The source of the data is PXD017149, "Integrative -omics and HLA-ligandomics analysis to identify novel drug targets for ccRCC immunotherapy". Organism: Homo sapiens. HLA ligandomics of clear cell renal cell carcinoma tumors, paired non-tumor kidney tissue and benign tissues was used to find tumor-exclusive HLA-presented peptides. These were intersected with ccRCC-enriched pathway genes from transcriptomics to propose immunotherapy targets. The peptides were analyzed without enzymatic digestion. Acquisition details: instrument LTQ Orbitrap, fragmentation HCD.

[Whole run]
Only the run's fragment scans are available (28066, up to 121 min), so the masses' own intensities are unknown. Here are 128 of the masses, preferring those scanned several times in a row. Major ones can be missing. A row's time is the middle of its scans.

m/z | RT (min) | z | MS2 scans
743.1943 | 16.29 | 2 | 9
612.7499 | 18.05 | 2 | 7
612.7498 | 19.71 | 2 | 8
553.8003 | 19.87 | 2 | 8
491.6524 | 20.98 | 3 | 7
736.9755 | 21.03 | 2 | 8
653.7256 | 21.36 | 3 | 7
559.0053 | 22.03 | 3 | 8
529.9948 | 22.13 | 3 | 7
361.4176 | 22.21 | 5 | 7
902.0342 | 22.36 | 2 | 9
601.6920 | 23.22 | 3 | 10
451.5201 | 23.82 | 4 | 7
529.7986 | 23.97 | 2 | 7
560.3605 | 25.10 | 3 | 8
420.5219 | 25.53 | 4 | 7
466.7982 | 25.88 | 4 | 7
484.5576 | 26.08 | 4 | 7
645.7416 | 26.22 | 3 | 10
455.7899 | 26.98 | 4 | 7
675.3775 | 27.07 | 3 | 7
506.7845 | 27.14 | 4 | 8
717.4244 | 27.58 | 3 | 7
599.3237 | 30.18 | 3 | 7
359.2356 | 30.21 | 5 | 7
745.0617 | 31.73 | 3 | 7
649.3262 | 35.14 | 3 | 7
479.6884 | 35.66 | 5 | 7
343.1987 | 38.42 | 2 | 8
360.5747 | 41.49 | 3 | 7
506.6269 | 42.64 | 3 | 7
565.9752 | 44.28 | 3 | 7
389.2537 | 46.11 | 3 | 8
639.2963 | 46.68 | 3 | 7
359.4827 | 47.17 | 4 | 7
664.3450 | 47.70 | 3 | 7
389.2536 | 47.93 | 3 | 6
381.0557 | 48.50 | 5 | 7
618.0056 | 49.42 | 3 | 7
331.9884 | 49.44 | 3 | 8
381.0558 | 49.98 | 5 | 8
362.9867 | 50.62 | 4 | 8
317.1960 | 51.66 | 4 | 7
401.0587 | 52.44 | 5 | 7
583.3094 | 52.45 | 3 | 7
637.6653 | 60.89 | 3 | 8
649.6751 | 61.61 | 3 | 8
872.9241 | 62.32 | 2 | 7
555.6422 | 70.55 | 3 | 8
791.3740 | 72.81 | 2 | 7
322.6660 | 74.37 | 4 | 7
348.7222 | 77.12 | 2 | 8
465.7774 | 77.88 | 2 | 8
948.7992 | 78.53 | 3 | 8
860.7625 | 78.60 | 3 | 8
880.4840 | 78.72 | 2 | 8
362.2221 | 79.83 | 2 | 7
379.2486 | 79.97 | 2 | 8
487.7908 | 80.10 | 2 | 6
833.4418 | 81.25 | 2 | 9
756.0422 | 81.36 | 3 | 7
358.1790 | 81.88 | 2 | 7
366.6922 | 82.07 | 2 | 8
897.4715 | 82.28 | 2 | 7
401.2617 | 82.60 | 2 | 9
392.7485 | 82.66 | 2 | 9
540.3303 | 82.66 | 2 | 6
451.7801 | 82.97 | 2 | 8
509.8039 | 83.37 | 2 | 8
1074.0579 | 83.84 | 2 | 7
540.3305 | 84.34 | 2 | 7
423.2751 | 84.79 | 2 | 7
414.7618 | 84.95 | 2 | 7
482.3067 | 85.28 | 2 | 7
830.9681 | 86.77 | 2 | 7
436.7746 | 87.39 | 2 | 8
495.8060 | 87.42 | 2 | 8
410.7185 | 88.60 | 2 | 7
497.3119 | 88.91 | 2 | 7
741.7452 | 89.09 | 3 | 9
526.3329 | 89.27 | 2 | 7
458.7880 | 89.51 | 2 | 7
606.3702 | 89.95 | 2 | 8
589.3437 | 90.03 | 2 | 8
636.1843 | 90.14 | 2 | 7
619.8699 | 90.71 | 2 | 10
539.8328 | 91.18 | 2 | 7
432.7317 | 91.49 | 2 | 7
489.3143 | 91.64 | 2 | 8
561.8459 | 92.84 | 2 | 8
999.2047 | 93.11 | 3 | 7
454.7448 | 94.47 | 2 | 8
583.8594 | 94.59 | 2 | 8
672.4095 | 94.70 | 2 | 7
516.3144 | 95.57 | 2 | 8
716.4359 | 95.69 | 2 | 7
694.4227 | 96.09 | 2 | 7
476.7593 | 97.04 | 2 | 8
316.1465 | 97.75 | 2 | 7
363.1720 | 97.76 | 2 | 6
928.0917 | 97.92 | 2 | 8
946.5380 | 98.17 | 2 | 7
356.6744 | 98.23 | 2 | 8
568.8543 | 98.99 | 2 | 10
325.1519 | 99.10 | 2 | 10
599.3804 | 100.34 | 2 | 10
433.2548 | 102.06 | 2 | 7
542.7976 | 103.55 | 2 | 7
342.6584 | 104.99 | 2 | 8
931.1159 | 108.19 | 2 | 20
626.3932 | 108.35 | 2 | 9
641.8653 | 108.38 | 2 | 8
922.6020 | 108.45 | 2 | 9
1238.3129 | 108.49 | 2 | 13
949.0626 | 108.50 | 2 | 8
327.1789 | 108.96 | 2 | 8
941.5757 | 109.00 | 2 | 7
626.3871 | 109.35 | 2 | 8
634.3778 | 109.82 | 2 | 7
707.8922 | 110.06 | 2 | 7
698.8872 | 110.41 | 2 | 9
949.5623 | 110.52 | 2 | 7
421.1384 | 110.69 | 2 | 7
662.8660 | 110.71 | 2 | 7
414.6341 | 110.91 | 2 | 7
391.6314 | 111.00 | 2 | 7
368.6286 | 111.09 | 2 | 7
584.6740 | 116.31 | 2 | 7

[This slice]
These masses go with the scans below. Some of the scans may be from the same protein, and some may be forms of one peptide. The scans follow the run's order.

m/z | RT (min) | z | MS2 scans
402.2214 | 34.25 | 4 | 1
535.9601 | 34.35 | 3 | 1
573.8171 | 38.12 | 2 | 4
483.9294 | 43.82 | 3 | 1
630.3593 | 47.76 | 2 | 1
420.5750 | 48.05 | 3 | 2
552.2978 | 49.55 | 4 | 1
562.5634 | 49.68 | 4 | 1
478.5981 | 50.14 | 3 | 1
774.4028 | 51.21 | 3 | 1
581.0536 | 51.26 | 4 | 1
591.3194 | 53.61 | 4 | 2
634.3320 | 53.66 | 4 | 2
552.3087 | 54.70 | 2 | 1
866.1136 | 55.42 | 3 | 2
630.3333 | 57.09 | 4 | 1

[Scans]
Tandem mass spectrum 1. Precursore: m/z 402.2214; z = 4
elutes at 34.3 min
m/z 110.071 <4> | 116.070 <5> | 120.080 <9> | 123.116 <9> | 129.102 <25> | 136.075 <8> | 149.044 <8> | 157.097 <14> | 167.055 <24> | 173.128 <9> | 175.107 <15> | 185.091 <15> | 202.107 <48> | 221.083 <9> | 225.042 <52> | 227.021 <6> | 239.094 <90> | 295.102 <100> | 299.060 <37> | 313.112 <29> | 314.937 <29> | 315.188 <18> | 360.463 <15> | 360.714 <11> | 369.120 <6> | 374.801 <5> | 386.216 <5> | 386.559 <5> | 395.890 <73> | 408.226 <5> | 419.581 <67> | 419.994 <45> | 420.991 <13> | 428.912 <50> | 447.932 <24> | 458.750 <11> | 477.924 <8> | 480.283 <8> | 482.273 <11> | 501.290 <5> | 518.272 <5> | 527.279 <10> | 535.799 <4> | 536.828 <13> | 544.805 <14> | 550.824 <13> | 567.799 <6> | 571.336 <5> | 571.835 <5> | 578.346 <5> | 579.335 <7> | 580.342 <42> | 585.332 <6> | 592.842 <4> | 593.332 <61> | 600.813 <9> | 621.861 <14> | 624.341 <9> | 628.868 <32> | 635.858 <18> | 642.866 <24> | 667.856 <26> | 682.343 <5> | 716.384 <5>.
Fragment ions: imm. H = 110.071, a2 = 157.097, y2 = 175.107, b2 = 185.091, b11^3+ = 395.890, b12^3+ = 428.912, b13^3+ = 477.924, b11^2+ = 593.332, b12^2+ = 642.866, b13^2+ = 716.384
Peptide: PSIVGRPRHQGVM(ox)VG - highly likely, 90%
From: Actin, cytoplasmic 2 (ACTG1, P63261) (or a close relative)

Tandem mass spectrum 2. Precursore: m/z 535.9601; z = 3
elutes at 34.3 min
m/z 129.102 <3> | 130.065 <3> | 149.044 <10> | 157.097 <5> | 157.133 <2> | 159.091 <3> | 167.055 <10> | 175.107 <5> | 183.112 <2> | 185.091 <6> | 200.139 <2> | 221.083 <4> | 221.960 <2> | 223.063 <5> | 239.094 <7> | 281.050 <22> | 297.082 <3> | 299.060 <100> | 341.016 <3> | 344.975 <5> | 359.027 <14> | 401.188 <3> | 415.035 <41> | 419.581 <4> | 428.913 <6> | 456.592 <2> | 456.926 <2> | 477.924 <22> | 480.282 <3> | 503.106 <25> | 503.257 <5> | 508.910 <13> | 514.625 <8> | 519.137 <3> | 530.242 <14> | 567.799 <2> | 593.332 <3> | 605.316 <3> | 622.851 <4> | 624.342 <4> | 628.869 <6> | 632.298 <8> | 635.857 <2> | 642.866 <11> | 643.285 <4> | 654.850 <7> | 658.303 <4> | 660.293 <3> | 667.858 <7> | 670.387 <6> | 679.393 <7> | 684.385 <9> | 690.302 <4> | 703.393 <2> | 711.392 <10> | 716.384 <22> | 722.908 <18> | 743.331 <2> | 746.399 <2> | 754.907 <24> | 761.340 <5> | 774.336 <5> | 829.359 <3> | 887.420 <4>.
Same neutral mass as scan 1, at another charge and at about the same time. The peaks in common include that scan's b2, b11^2+, b12^2+, b13^2+ and y2.
Fragment ions: a2 = 157.097, y2 = 175.107, b2 = 185.091, precursor-CH4SO^3+ = 514.625, b11^2+ = 593.332, y11^2+ = 605.316, y12-CH4SO^2+ = 622.851, b12^2+ = 642.866, y12^2+ = 654.850, y13-CH4SO^2+ = 679.393, y13^2+ = 711.392, b13^2+ = 716.384, y14-CH4SO^2+ = 722.908, y14-NH3^2+ = 746.399, y14^2+ = 754.907
Peptide: PSIVGRPRHQGVM(ox)VG - almost certain, 99%
From: Actin, cytoplasmic 2 (ACTG1, P63261) (or a close relative)

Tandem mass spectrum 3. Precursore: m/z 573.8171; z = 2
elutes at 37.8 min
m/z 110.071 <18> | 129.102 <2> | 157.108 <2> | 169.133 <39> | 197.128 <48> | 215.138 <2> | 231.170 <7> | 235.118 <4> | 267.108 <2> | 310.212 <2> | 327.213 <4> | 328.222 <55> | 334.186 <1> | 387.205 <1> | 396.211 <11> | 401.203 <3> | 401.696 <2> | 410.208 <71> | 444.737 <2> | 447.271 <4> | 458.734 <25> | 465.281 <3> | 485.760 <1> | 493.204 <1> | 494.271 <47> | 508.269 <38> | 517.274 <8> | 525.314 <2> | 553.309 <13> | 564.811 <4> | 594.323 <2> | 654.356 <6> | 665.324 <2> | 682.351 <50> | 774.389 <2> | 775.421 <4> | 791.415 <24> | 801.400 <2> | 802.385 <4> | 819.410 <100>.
Fragment ions: imm. H = 110.071, PV-CO internal = 169.133, PV internal = 197.128, y2 = 231.170, HP internal = 235.118, EH internal = 267.108, y3-H2O = 310.212, b3 = 327.213, y3 = 328.222, HPV internal = 334.186, b7-H2O^2+ = 401.203, b7-NH3^2+ = 401.696, b7^2+ = 410.208, y4-H2O = 447.271, b8^2+ = 458.734, y4 = 465.281, PEEH internal = 493.204, b9^2+ = 508.269, a5 = 525.314, b5 = 553.309, precursor-H2O^2+ = 564.811, y5 = 594.323, a6 = 654.356, b6-NH3 = 665.324, b6 = 682.351, a7 = 791.415, b7-H2O = 801.400, b7-NH3 = 802.385, b7 = 819.410
Peptide: RVAPEEHPVL - almost certain, 99%
From: Actin, cytoplasmic 2 (ACTG1, P63261) (or a close relative)

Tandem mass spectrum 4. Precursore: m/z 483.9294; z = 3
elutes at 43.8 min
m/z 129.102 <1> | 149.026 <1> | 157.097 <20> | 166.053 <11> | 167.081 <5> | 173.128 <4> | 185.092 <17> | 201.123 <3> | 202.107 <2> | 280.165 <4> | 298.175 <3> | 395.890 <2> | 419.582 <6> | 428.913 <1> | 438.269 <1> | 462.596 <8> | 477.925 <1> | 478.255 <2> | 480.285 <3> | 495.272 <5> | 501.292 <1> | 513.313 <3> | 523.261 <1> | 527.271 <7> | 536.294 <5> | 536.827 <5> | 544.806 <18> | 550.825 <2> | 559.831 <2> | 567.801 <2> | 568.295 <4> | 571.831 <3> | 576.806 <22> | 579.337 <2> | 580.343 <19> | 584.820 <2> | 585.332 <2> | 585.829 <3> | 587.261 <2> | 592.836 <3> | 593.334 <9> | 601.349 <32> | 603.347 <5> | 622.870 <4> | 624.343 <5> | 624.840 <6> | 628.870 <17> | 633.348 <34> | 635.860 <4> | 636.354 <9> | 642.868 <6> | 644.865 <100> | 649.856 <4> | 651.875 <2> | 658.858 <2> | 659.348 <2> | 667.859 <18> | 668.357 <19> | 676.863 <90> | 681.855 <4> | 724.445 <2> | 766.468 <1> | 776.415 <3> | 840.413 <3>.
Against scan 1, the neutral mass is about 156.09 Da lighter. Shared peaks include scan 1's b2, b11^2+ and b12^2+.
Fragment ions: a2 = 157.097, y1 = 166.053, b2-H2O = 167.081, b2 = 185.092, y2-CH4SO = 201.123, b3-H2O = 280.165, b3 = 298.175, precursor-CH4SO^3+ = 462.596, precursor-H2O^3+ = 477.925, precursor-NH3^3+ = 478.255, y9-CH4SO^2+ = 495.272, y5-CH4SO = 523.261, y9^2+ = 527.271, y10-CH4SO^2+ = 544.806, y10-NH3^2+ = 568.295, y10^2+ = 576.806, b11-NH3^2+ = 584.820, y5 = 587.261, b11^2+ = 593.334, y11-CH4SO^2+ = 601.349, y11-NH3^2+ = 624.840, y11^2+ = 633.348, b12^2+ = 642.868, y12-CH4SO^2+ = 644.865, y12-H2O^2+ = 667.859, y12-NH3^2+ = 668.357, y12^2+ = 676.863, y7-CH4SO = 776.415, y7 = 840.413
Peptide: PSIVGRPRHQGVM(ox) - almost certain, 99%
From: Actin, cytoplasmic 2 (ACTG1, P63261) (or a close relative)

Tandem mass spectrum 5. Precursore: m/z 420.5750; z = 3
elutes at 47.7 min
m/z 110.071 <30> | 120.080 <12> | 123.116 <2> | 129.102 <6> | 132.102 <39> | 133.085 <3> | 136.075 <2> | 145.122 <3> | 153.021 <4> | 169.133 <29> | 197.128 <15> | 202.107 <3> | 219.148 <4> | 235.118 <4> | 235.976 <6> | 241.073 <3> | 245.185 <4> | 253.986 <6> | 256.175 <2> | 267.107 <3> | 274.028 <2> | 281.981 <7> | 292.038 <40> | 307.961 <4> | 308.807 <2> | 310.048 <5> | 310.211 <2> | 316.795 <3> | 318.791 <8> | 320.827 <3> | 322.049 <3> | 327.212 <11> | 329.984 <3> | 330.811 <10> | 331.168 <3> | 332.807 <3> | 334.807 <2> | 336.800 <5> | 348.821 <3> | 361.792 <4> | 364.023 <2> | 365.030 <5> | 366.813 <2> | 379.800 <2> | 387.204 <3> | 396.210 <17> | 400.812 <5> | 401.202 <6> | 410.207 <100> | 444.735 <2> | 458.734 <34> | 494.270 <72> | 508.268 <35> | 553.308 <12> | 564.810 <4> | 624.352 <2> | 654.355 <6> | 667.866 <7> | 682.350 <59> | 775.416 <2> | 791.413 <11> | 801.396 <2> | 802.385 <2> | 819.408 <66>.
Compared with scan 3, the neutral mass is about 113.08 Da heavier. Shared peaks include that scan's b3, b5, b6, b7, b7^2+, b8^2+ and b9^2+.
Fragment ions: imm. H = 110.071, b2-NH3^2+ = 120.080, y1 = 132.102, PV-CO internal = 169.133, PV internal = 197.128, HP internal = 235.118, y2 = 245.185, b2 = 256.175, EH internal = 267.107, PVL internal = 310.211, b3 = 327.212, b7-H2O^2+ = 401.202, b7^2+ = 410.207, b8^2+ = 458.734, b9^2+ = 508.268, b5 = 553.308, b10^2+ = 564.810, a6 = 654.355, b6 = 682.350, a7 = 791.413, b7-H2O = 801.396, b7-NH3 = 802.385, b7 = 819.408
Peptide: RVAPEEHPVLL - almost certain, 98%
From: Actin, cytoplasmic 2 (ACTG1, P63261) (or a close relative)

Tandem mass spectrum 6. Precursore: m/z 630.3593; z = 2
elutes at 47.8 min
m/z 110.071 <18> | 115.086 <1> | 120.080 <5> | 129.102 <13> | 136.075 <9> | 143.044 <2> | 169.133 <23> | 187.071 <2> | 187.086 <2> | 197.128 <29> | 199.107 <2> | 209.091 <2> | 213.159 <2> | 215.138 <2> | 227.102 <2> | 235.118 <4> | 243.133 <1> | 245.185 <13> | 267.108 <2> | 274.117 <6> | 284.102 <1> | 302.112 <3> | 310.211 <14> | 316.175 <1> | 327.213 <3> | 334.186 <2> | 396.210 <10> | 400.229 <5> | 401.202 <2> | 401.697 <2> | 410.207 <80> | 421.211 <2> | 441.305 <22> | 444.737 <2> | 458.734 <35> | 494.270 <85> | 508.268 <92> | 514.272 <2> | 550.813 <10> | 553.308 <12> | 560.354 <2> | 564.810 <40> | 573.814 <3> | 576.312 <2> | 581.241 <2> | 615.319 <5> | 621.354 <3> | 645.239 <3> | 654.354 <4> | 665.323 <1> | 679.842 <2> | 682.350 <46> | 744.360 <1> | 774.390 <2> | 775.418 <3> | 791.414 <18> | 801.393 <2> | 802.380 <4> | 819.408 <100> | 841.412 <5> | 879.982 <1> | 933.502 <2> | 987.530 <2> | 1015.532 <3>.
Same neutral mass as scan 5, in a different charge state and at about the same time. The peaks in common include scan 5's b5, b6, b7, b7^2+, b8^2+, b9^2+, b10^2+ and y2.
Fragment ions: imm. H = 110.071, PV-CO internal = 169.133, PV internal = 197.128, PE-CO internal = 199.107, PE-H2O internal = 209.091, VL internal = 213.159, PE internal = 227.102, HP internal = 235.118, y2 = 245.185, EH internal = 267.108, PVL internal = 310.211, b3 = 327.213, HPV internal = 334.186, b7-H2O^2+ = 401.202, b7-NH3^2+ = 401.697, b7^2+ = 410.207, y4 = 441.305, b8^2+ = 458.734, b9^2+ = 508.268, b5 = 553.308, b10^2+ = 564.810, precursor-H2O^2+ = 621.354, a6 = 654.354, b6-NH3 = 665.323, b6 = 682.350, a7 = 791.414, b7-H2O = 801.393, b7-NH3 = 802.380, b7 = 819.408, y8 = 933.502, a9 = 987.530, b9 = 1015.532
Peptide: RVAPEEHPVLL - highly likely, 95%
From: Actin, cytoplasmic 2 (ACTG1, P63261) (or a close relative)

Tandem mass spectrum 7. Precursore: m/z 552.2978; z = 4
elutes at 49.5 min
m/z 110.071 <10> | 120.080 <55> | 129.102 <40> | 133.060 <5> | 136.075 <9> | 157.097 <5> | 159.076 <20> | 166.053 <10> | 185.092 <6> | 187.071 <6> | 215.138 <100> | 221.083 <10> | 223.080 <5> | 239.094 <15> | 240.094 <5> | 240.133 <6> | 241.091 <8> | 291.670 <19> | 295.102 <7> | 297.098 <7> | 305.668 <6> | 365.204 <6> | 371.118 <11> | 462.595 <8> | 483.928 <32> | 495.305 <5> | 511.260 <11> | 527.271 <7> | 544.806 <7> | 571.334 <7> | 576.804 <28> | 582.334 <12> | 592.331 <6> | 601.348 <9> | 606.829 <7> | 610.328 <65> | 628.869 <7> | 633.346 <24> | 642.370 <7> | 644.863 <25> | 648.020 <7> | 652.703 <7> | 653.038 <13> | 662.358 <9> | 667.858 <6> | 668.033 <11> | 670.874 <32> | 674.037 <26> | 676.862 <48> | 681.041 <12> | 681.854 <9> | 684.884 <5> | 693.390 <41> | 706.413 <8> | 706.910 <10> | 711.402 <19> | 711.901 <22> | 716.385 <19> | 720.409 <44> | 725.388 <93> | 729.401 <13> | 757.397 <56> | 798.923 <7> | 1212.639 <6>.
Compared with scan 4, this peptide measures about 756.40 Da heavier. Shared peaks include that scan's y1, y9^2+, y10^2+, y11^2+ and y12^2+.
Fragment ions: imm. H = 110.071, imm. F = 120.080, VG-CO internal = 129.102, VG internal = 157.097, a2 = 159.076, y1 = 166.053, PS internal = 185.092, b2 = 187.071, b6^2+ = 305.668, y13^3+ = 483.928, b5 = 511.260, y9^2+ = 527.271, y10-CH4SO^2+ = 544.806, PRAVF internal = 571.334, y10^2+ = 576.804, a6 = 582.334, y11-CH4SO^2+ = 601.348, b6 = 610.328, y11^2+ = 633.346, y12-CH4SO^2+ = 644.863, b18^3+ = 648.020, y12-H2O^2+ = 667.858, y18^3+ = 674.037, y12^2+ = 676.862, b19^3+ = 681.041, y13-CH4SO^2+ = 693.390, y13-H2O^2+ = 716.385, y13^2+ = 725.388, a7 = 729.401, b7 = 757.397, y14^2+ = 798.923
Peptide: DAPRAVFPSIVGRPRHQGVM(ox) - almost certain, 99%
From: Actin, cytoplasmic 2 (ACTG1, P63261) (or a close relative)

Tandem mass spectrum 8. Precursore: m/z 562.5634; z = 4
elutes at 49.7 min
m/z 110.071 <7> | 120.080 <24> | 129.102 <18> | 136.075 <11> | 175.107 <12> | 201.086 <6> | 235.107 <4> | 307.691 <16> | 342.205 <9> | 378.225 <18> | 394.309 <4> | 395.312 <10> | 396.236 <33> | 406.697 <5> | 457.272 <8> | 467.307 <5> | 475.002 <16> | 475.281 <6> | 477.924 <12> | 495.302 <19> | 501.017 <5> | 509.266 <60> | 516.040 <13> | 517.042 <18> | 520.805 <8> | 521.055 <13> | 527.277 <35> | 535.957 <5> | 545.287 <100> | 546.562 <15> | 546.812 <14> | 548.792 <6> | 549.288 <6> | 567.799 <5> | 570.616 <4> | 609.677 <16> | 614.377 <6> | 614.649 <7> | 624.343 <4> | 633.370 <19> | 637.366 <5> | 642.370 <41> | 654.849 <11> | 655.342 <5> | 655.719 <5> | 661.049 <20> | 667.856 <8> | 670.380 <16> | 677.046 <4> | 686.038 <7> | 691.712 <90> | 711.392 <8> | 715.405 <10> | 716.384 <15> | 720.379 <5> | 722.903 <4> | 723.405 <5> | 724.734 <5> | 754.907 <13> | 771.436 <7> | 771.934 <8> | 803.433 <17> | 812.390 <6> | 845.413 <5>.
Against scan 2, the neutral mass is about 641.37 Da heavier. Recurring here: that scan's y2, y12^2+, y13^2+ and y14^2+.
Fragment ions: imm. H = 110.071, imm. F = 120.080, y2 = 175.107, b4-H2O = 378.225, b4 = 396.236, a5 = 467.307, b5 = 495.302, y15^3+ = 535.957, precursor-CH4SO^4+ = 546.562, precursor-CH4SO^4+ iso1 = 546.812, b17^3+ = 609.677, a6 = 614.377, b6 = 642.370, y12^2+ = 654.849, b19^3+ = 691.712, y13^2+ = 711.392, y14-CH4SO^2+ = 722.903, y14-CH4SO^2+ iso1 = 723.405, b20^3+ = 724.734, y14^2+ = 754.907, y15-CH4SO^2+ = 771.436, y15-CH4SO^2+ iso1 = 771.934, y15^2+ = 803.433
Peptide: APRAVFPSIVGRPRHQGVM(ox)VG - highly likely, 90%
From: Actin, cytoplasmic 2 (ACTG1, P63261) (or a close relative)

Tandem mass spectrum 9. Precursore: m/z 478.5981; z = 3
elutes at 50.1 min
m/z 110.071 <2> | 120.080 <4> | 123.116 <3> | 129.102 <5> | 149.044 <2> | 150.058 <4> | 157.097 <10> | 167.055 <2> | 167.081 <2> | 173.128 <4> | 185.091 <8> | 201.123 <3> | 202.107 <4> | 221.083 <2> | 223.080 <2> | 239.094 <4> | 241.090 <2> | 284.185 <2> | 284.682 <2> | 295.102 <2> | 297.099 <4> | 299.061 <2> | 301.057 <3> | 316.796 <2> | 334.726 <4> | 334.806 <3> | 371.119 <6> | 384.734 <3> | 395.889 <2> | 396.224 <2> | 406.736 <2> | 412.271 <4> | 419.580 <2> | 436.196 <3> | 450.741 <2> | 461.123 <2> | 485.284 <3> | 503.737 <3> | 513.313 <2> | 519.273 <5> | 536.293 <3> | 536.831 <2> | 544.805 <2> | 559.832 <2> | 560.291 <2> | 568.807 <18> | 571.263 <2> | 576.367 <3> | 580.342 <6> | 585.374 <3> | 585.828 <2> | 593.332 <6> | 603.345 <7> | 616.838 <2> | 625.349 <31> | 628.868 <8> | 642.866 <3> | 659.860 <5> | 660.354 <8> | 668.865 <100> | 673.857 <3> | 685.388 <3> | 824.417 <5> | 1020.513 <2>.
Compared with scan 4, the neutral mass is about 15.99 Da lighter. The peaks in common include scan 4's b2, b11^2+ and b12^2+. Moved by the same mass, divided by the ion's charge: that scan's y1 to 150.058, y5 to 571.263, y7 to 824.417, y9^2+ to 519.273, y10^2+ to 568.807.
Fragment ions: imm. H = 110.071, y1 = 150.058, a2 = 157.097, b2-H2O = 167.081, SI-CO internal = 173.128, b2 = 185.091, SI internal = 201.123, y9^2+ = 519.273, y10-NH3^2+ = 560.291, y10^2+ = 568.807, y5 = 571.263, b11^2+ = 593.332, y11-NH3^2+ = 616.838, y11^2+ = 625.349, b12^2+ = 642.866, y12-H2O^2+ = 659.860, y12-NH3^2+ = 660.354, y12^2+ = 668.865, y7 = 824.417, y9-NH3 = 1020.513
Peptide: PSIVGRPRHQGVM - almost certain, 99%
From: Actin, cytoplasmic 2 (ACTG1, P63261) (or a close relative)

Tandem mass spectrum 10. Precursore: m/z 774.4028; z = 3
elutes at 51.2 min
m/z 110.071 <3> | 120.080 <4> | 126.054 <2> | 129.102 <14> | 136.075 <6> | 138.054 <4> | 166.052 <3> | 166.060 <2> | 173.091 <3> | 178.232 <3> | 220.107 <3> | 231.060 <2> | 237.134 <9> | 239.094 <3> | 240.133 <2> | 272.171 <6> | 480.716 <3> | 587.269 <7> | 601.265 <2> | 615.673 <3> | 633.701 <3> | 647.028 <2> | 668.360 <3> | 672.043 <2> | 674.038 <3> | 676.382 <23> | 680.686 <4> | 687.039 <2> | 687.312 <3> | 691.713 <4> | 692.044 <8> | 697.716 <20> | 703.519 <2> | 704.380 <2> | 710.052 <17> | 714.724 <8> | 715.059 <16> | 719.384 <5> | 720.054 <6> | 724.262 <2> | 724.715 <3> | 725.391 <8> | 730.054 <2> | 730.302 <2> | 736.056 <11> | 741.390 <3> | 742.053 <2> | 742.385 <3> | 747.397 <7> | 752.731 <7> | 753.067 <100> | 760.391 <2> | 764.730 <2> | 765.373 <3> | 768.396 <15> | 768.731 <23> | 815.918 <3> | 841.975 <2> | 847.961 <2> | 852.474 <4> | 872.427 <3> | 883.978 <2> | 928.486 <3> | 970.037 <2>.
Compared with scan 7, this peptide measures about 115.02 Da heavier. The peaks in common include scan 7's y1, y13^2+ and y18^3+. Moved by the same mass: scan 7's b7 to 872.427 (b8 here).
Fragment ions: imm. H = 110.071, imm. F = 120.080, y1 = 166.052, b2 = 231.060, y5 = 587.269, y12-NH3^2+ = 668.360, y18^3+ = 674.038, y19^3+ = 697.716, y13^2+ = 725.391, y20^3+ = 736.056, b14^2+ = 741.390, precursor-CH4SO^3+ = 753.067, precursor-H2O^3+ = 768.396, precursor-NH3^3+ = 768.731, b8 = 872.427, y16^2+ = 883.978
Peptide: DDAPRAVFPSIVGRPRHQGVM(ox) - highly likely, 90%
From: Actin, cytoplasmic 2 (ACTG1, P63261) (or a close relative)

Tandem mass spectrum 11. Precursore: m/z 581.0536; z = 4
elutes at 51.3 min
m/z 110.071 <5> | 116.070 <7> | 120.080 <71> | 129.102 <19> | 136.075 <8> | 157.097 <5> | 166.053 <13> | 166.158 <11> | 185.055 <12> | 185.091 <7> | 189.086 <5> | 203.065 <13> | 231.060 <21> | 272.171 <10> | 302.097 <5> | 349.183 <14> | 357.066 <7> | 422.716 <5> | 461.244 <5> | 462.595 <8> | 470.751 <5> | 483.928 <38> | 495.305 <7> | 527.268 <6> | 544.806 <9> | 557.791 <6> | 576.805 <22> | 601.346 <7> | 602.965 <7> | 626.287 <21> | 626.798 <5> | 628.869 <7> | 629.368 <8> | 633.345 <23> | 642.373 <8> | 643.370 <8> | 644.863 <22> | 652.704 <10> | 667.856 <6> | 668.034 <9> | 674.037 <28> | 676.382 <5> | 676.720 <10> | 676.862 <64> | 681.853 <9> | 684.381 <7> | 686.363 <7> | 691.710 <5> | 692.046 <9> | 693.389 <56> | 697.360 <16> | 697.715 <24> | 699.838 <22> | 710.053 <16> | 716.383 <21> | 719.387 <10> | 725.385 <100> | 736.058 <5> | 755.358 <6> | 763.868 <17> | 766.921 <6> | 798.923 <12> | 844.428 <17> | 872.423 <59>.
Same neutral mass as scan 10, at another charge and at about the same time. The peaks in common include scan 10's b2, b8, y1, y13^2+, y18^3+, y19^3+ and y20^3+.
Fragment ions: imm. H = 110.071, imm. F = 120.080, VG-CO internal = 129.102, VG internal = 157.097, y1 = 166.053, PS internal = 185.091, a2 = 203.065, b2 = 231.060, b3 = 302.097, y13^3+ = 483.928, y9^2+ = 527.268, y10-CH4SO^2+ = 544.806, y10^2+ = 576.805, y11-CH4SO^2+ = 601.346, b6 = 626.287, y11^2+ = 633.345, y12-CH4SO^2+ = 644.863, y12-H2O^2+ = 667.856, y18^3+ = 674.037, y12^2+ = 676.862, b19^3+ = 686.363, y13-CH4SO^2+ = 693.389, y19^3+ = 697.715, y13-H2O^2+ = 716.383, b20^3+ = 719.387, y13^2+ = 725.385, y20^3+ = 736.058, y14-CH4SO^2+ = 766.921, y14^2+ = 798.923, a8 = 844.428, b8 = 872.423
Peptide: DDAPRAVFPSIVGRPRHQGVM(ox) - almost certain, 99%
From: Actin, cytoplasmic 2 (ACTG1, P63261) (or a close relative)

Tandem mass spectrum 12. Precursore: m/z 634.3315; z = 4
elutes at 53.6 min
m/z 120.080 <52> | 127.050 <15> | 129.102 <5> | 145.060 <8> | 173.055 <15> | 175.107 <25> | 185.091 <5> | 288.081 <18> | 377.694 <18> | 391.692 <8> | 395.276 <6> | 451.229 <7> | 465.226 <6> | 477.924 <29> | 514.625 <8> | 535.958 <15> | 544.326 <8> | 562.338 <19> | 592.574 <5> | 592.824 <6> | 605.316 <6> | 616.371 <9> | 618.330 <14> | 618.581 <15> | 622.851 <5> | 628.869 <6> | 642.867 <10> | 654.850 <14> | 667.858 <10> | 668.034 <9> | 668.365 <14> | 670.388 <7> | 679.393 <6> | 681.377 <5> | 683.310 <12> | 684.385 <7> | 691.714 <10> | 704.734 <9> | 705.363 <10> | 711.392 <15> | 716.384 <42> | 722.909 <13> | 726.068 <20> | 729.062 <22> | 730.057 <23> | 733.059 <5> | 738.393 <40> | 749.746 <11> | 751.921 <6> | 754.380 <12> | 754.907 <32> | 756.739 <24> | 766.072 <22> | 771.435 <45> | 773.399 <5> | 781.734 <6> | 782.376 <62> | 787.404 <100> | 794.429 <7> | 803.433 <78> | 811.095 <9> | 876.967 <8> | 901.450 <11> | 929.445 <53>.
Against scan 8, this peptide measures about 287.07 Da heavier. The peaks in common include that scan's y2, y12^2+, y13^2+, y14^2+, y15^2+ and y15^3+. Moved by the same mass, divided by the ion's charge: scan 8's b4 to 683.310 (b7 here), b5 to 782.376 (b8 here), b6 to 929.445 (b9 here), b17^3+ to 705.363 (b20^3+ here), b19^3+ to 787.404 (b22^3+ here).
Fragment ions: imm. F = 120.080, a2 = 145.060, b2 = 173.055, y2 = 175.107, PS internal = 185.091, b3 = 288.081, b8^2+ = 391.692, b9^2+ = 465.226, y15^3+ = 535.958, y11^2+ = 605.316, precursor-CH4SO^4+ = 618.330, precursor-CH4SO^4+ iso1 = 618.581, y12-CH4SO^2+ = 622.851, y12^2+ = 654.850, y13-CH4SO^2+ = 679.393, b7 = 683.310, b20^3+ = 705.363, y13^2+ = 711.392, y14-CH4SO^2+ = 722.909, y20^3+ = 726.068, b21^3+ = 738.393, y21^3+ = 749.746, a8 = 754.380, y14^2+ = 754.907, y15-CH4SO^2+ = 771.435, b8 = 782.376, b22^3+ = 787.404, y15-H2O^2+ = 794.429, y15^2+ = 803.433, y16^2+ = 876.967, a9 = 901.450, b9 = 929.445
Peptide: GDDAPRAVFPSIVGRPRHQGVM(ox)VG - almost certain, 98%
From: Actin, cytoplasmic 2 (ACTG1, P63261) (or a close relative)

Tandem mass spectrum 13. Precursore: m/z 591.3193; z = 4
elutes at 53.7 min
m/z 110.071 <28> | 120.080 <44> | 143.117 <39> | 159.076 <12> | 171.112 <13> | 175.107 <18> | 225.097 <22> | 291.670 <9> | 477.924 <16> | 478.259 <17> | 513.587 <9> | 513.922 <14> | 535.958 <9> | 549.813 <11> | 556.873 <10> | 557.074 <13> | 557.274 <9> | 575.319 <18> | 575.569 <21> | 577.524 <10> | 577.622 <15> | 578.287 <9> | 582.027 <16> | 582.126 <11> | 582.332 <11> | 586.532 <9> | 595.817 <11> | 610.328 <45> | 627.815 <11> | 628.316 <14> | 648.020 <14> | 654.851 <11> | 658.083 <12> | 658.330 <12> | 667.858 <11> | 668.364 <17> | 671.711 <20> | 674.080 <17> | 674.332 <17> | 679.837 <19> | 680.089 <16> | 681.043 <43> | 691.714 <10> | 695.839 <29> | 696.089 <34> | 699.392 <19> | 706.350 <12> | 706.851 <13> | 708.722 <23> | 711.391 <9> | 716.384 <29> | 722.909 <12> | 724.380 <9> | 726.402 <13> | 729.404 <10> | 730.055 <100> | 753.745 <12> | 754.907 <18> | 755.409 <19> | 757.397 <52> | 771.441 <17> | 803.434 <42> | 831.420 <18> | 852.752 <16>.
Compared with scan 8, this peptide measures about 115.02 Da heavier. The peaks in common include scan 8's y2, y12^2+, y13^2+, y14^2+, y15^2+ and y15^3+. Shifted by that mass, divided by the ion's charge: scan 8's b5 to 610.328 (b6 here), b6 to 757.397 (b7 here), b17^3+ to 648.020 (b18^3+ here), b19^3+ to 730.055 (b20^3+ here).
Fragment ions: imm. H = 110.071, imm. F = 120.080, a2 = 159.076, y2 = 175.107, y15^3+ = 535.958, precursor-CH4SO^4+ = 575.319, precursor-CH4SO^4+ iso1 = 575.569, a6 = 582.332, b6 = 610.328, b18^3+ = 648.020, y12^2+ = 654.851, b19^3+ = 681.043, y13^2+ = 711.391, y14-CH4SO^2+ = 722.909, a7 = 729.404, b20^3+ = 730.055, y14^2+ = 754.907, y14^2+ iso1 = 755.409, b7 = 757.397, y15^2+ = 803.434
Peptide: DAPRAVFPSIVGRPRHQGVM(ox)VG - highly likely, 90%
From: Actin, cytoplasmic 2 (ACTG1, P63261) (or a close relative)

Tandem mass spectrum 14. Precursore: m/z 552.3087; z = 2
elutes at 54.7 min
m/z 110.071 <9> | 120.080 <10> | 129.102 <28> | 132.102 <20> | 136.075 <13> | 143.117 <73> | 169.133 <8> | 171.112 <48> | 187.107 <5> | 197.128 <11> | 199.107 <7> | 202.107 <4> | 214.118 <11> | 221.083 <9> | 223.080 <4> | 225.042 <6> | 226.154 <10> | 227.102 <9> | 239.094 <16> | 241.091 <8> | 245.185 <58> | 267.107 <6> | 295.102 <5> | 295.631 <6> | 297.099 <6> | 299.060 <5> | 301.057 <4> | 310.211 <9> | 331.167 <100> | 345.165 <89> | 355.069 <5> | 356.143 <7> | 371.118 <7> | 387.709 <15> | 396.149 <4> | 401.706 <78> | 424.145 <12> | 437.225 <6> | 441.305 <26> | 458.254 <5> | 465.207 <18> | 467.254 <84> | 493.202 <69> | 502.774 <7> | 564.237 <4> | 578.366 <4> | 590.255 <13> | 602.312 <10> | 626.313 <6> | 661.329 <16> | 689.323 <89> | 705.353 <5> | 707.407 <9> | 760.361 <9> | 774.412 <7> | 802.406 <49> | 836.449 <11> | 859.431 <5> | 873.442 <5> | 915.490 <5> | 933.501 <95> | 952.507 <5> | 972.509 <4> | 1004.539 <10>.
Relative to scan 5, this peptide measures about 156.10 Da lighter. Shared peaks include that scan's y1 and y2. Shifted by that mass: scan 5's b3 to 171.112 (b2 here).
Fragment ions: imm. H = 110.071, y1 = 132.102, a2 = 143.117, b2 = 171.112, y2 = 245.185, PVL internal = 310.211, PEE internal = 356.143, EEH internal = 396.149, y4 = 441.305, y8-H2O^2+ = 458.254, y8^2+ = 467.254, PEEH internal = 493.202, y9^2+ = 502.774, y5 = 578.366, PEEHP internal = 590.255, PEEHPV internal = 689.323, y6 = 707.407, b7 = 760.361, y7 = 836.449, b8 = 859.431, y8-H2O = 915.490, y8 = 933.501, b9 = 972.509, y9 = 1004.539
Peptide: VAPEEHPVLL - almost certain, 99%
From: Actin, cytoplasmic 2 (ACTG1, P63261) (or a close relative)

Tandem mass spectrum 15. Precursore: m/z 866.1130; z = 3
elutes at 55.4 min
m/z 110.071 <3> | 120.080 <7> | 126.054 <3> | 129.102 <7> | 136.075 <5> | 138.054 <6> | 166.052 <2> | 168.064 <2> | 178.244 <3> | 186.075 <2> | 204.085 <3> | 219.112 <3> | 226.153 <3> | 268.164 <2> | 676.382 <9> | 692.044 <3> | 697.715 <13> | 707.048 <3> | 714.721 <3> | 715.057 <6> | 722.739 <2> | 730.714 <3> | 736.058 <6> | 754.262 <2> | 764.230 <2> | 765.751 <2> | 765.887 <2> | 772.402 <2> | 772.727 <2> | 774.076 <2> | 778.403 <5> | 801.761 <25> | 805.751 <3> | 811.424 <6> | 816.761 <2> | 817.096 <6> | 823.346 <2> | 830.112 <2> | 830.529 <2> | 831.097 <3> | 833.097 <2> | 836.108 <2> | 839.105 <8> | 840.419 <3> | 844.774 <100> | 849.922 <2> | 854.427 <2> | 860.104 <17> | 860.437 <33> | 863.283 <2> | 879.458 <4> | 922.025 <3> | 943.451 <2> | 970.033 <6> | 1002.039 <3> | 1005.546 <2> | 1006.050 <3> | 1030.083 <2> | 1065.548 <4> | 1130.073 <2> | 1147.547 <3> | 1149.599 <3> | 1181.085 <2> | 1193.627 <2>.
Fragment ions: imm. H = 110.071, imm. F = 120.080, y1 = 166.052, b2 = 219.112, b15^2+ = 772.402, y7 = 840.419, precursor-CH4SO^3+ = 844.774, precursor-H2O^3+ = 860.104, precursor-NH3^3+ = 860.437, y18-NH3^2+ = 1002.039, b19^2+ = 1005.546, b19^2+ iso1 = 1006.050, b20-NH3^2+ = 1065.548, b11 = 1147.547, y22-NH3^2+ = 1181.085
Peptide: FAGDDAPRAVFPSIVGRPRHQGVM(ox) - highly likely, 90%
From: Actin, cytoplasmic 2 (ACTG1, P63261) (or a close relative)

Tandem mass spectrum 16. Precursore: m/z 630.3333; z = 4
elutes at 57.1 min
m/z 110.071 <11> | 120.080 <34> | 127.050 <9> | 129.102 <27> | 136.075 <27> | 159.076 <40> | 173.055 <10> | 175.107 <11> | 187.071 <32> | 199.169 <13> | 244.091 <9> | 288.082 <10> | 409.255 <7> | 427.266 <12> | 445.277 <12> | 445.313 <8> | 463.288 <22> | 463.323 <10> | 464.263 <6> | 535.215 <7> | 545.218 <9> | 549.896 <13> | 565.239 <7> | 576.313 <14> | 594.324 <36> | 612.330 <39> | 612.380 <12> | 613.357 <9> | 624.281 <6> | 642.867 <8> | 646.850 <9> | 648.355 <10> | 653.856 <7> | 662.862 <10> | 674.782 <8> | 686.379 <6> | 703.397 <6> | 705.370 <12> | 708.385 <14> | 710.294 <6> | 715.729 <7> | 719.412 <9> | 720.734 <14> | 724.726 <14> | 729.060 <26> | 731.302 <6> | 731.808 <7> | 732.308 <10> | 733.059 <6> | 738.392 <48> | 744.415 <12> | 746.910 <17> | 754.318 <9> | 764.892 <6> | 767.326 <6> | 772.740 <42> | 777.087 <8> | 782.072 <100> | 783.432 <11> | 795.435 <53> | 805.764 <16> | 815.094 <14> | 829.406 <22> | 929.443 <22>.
Compared with scan 12, this peptide measures about 15.99 Da lighter. Recurring here: that scan's b2, b3, b9, b20^3+, b21^3+ and y2. Shifted by that mass, divided by the ion's charge: that scan's b22^3+ to 782.072, y12^2+ to 646.850, y13^2+ to 703.397, y14^2+ to 746.910, y15^2+ to 795.435.
Fragment ions: imm. H = 110.071, imm. F = 120.080, b2 = 173.055, y2 = 175.107, b3 = 288.082, y12^2+ = 646.850, y13^2+ = 703.397, b20^3+ = 705.370, y20^3+ = 720.734, b21^3+ = 738.392, y21^3+ = 744.415, y14^2+ = 746.910, b22^3+ = 782.072, y15^2+ = 795.435, b23^3+ = 815.094, b9 = 929.443
Peptide: GDDAPRAVFPSIVGRPRHQGVMVG - highly likely, 90%
From: Actin, cytoplasmic 2 (ACTG1, P63261) (or a close relative)

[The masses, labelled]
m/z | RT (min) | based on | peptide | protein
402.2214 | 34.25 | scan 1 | PSIVGRPRHQGVM(ox)VG | ACTG1 (or a close relative)
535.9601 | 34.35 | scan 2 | PSIVGRPRHQGVM(ox)VG | ACTG1 (or a close relative)
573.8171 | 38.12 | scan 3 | RVAPEEHPVL | ACTG1 (or a close relative)
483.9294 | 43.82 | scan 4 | PSIVGRPRHQGVM(ox) | ACTG1 (or a close relative)
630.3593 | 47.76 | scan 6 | RVAPEEHPVLL | ACTG1 (or a close relative)
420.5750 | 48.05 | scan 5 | RVAPEEHPVLL | ACTG1 (or a close relative)
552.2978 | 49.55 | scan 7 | DAPRAVFPSIVGRPRHQGVM(ox) | ACTG1 (or a close relative)
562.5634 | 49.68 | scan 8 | APRAVFPSIVGRPRHQGVM(ox)VG | ACTG1 (or a close relative)
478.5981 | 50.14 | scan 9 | PSIVGRPRHQGVM | ACTG1 (or a close relative)
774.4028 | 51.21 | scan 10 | DDAPRAVFPSIVGRPRHQGVM(ox) | ACTG1 (or a close relative)
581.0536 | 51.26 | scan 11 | DDAPRAVFPSIVGRPRHQGVM(ox) | ACTG1 (or a close relative)
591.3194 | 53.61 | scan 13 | DAPRAVFPSIVGRPRHQGVM(ox)VG | ACTG1 (or a close relative)
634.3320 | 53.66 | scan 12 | GDDAPRAVFPSIVGRPRHQGVM(ox)VG | ACTG1 (or a close relative)
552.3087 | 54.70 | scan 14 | VAPEEHPVLL | ACTG1 (or a close relative)
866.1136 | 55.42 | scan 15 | FAGDDAPRAVFPSIVGRPRHQGVM(ox) | ACTG1 (or a close relative)
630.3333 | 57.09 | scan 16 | GDDAPRAVFPSIVGRPRHQGVMVG | ACTG1 (or a close relative)

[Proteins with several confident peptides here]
- Scans 1, 2, 3, 4, 5, 6, 7, 8, 9, 10, 11, 12, 13, 14, 15 and 16: 11 peptides of Actin, cytoplasmic 2 (ACTG1, P63261). These scans cover residues 21-46 and 95-105 of its 375 residues. Each could also come from a close relative.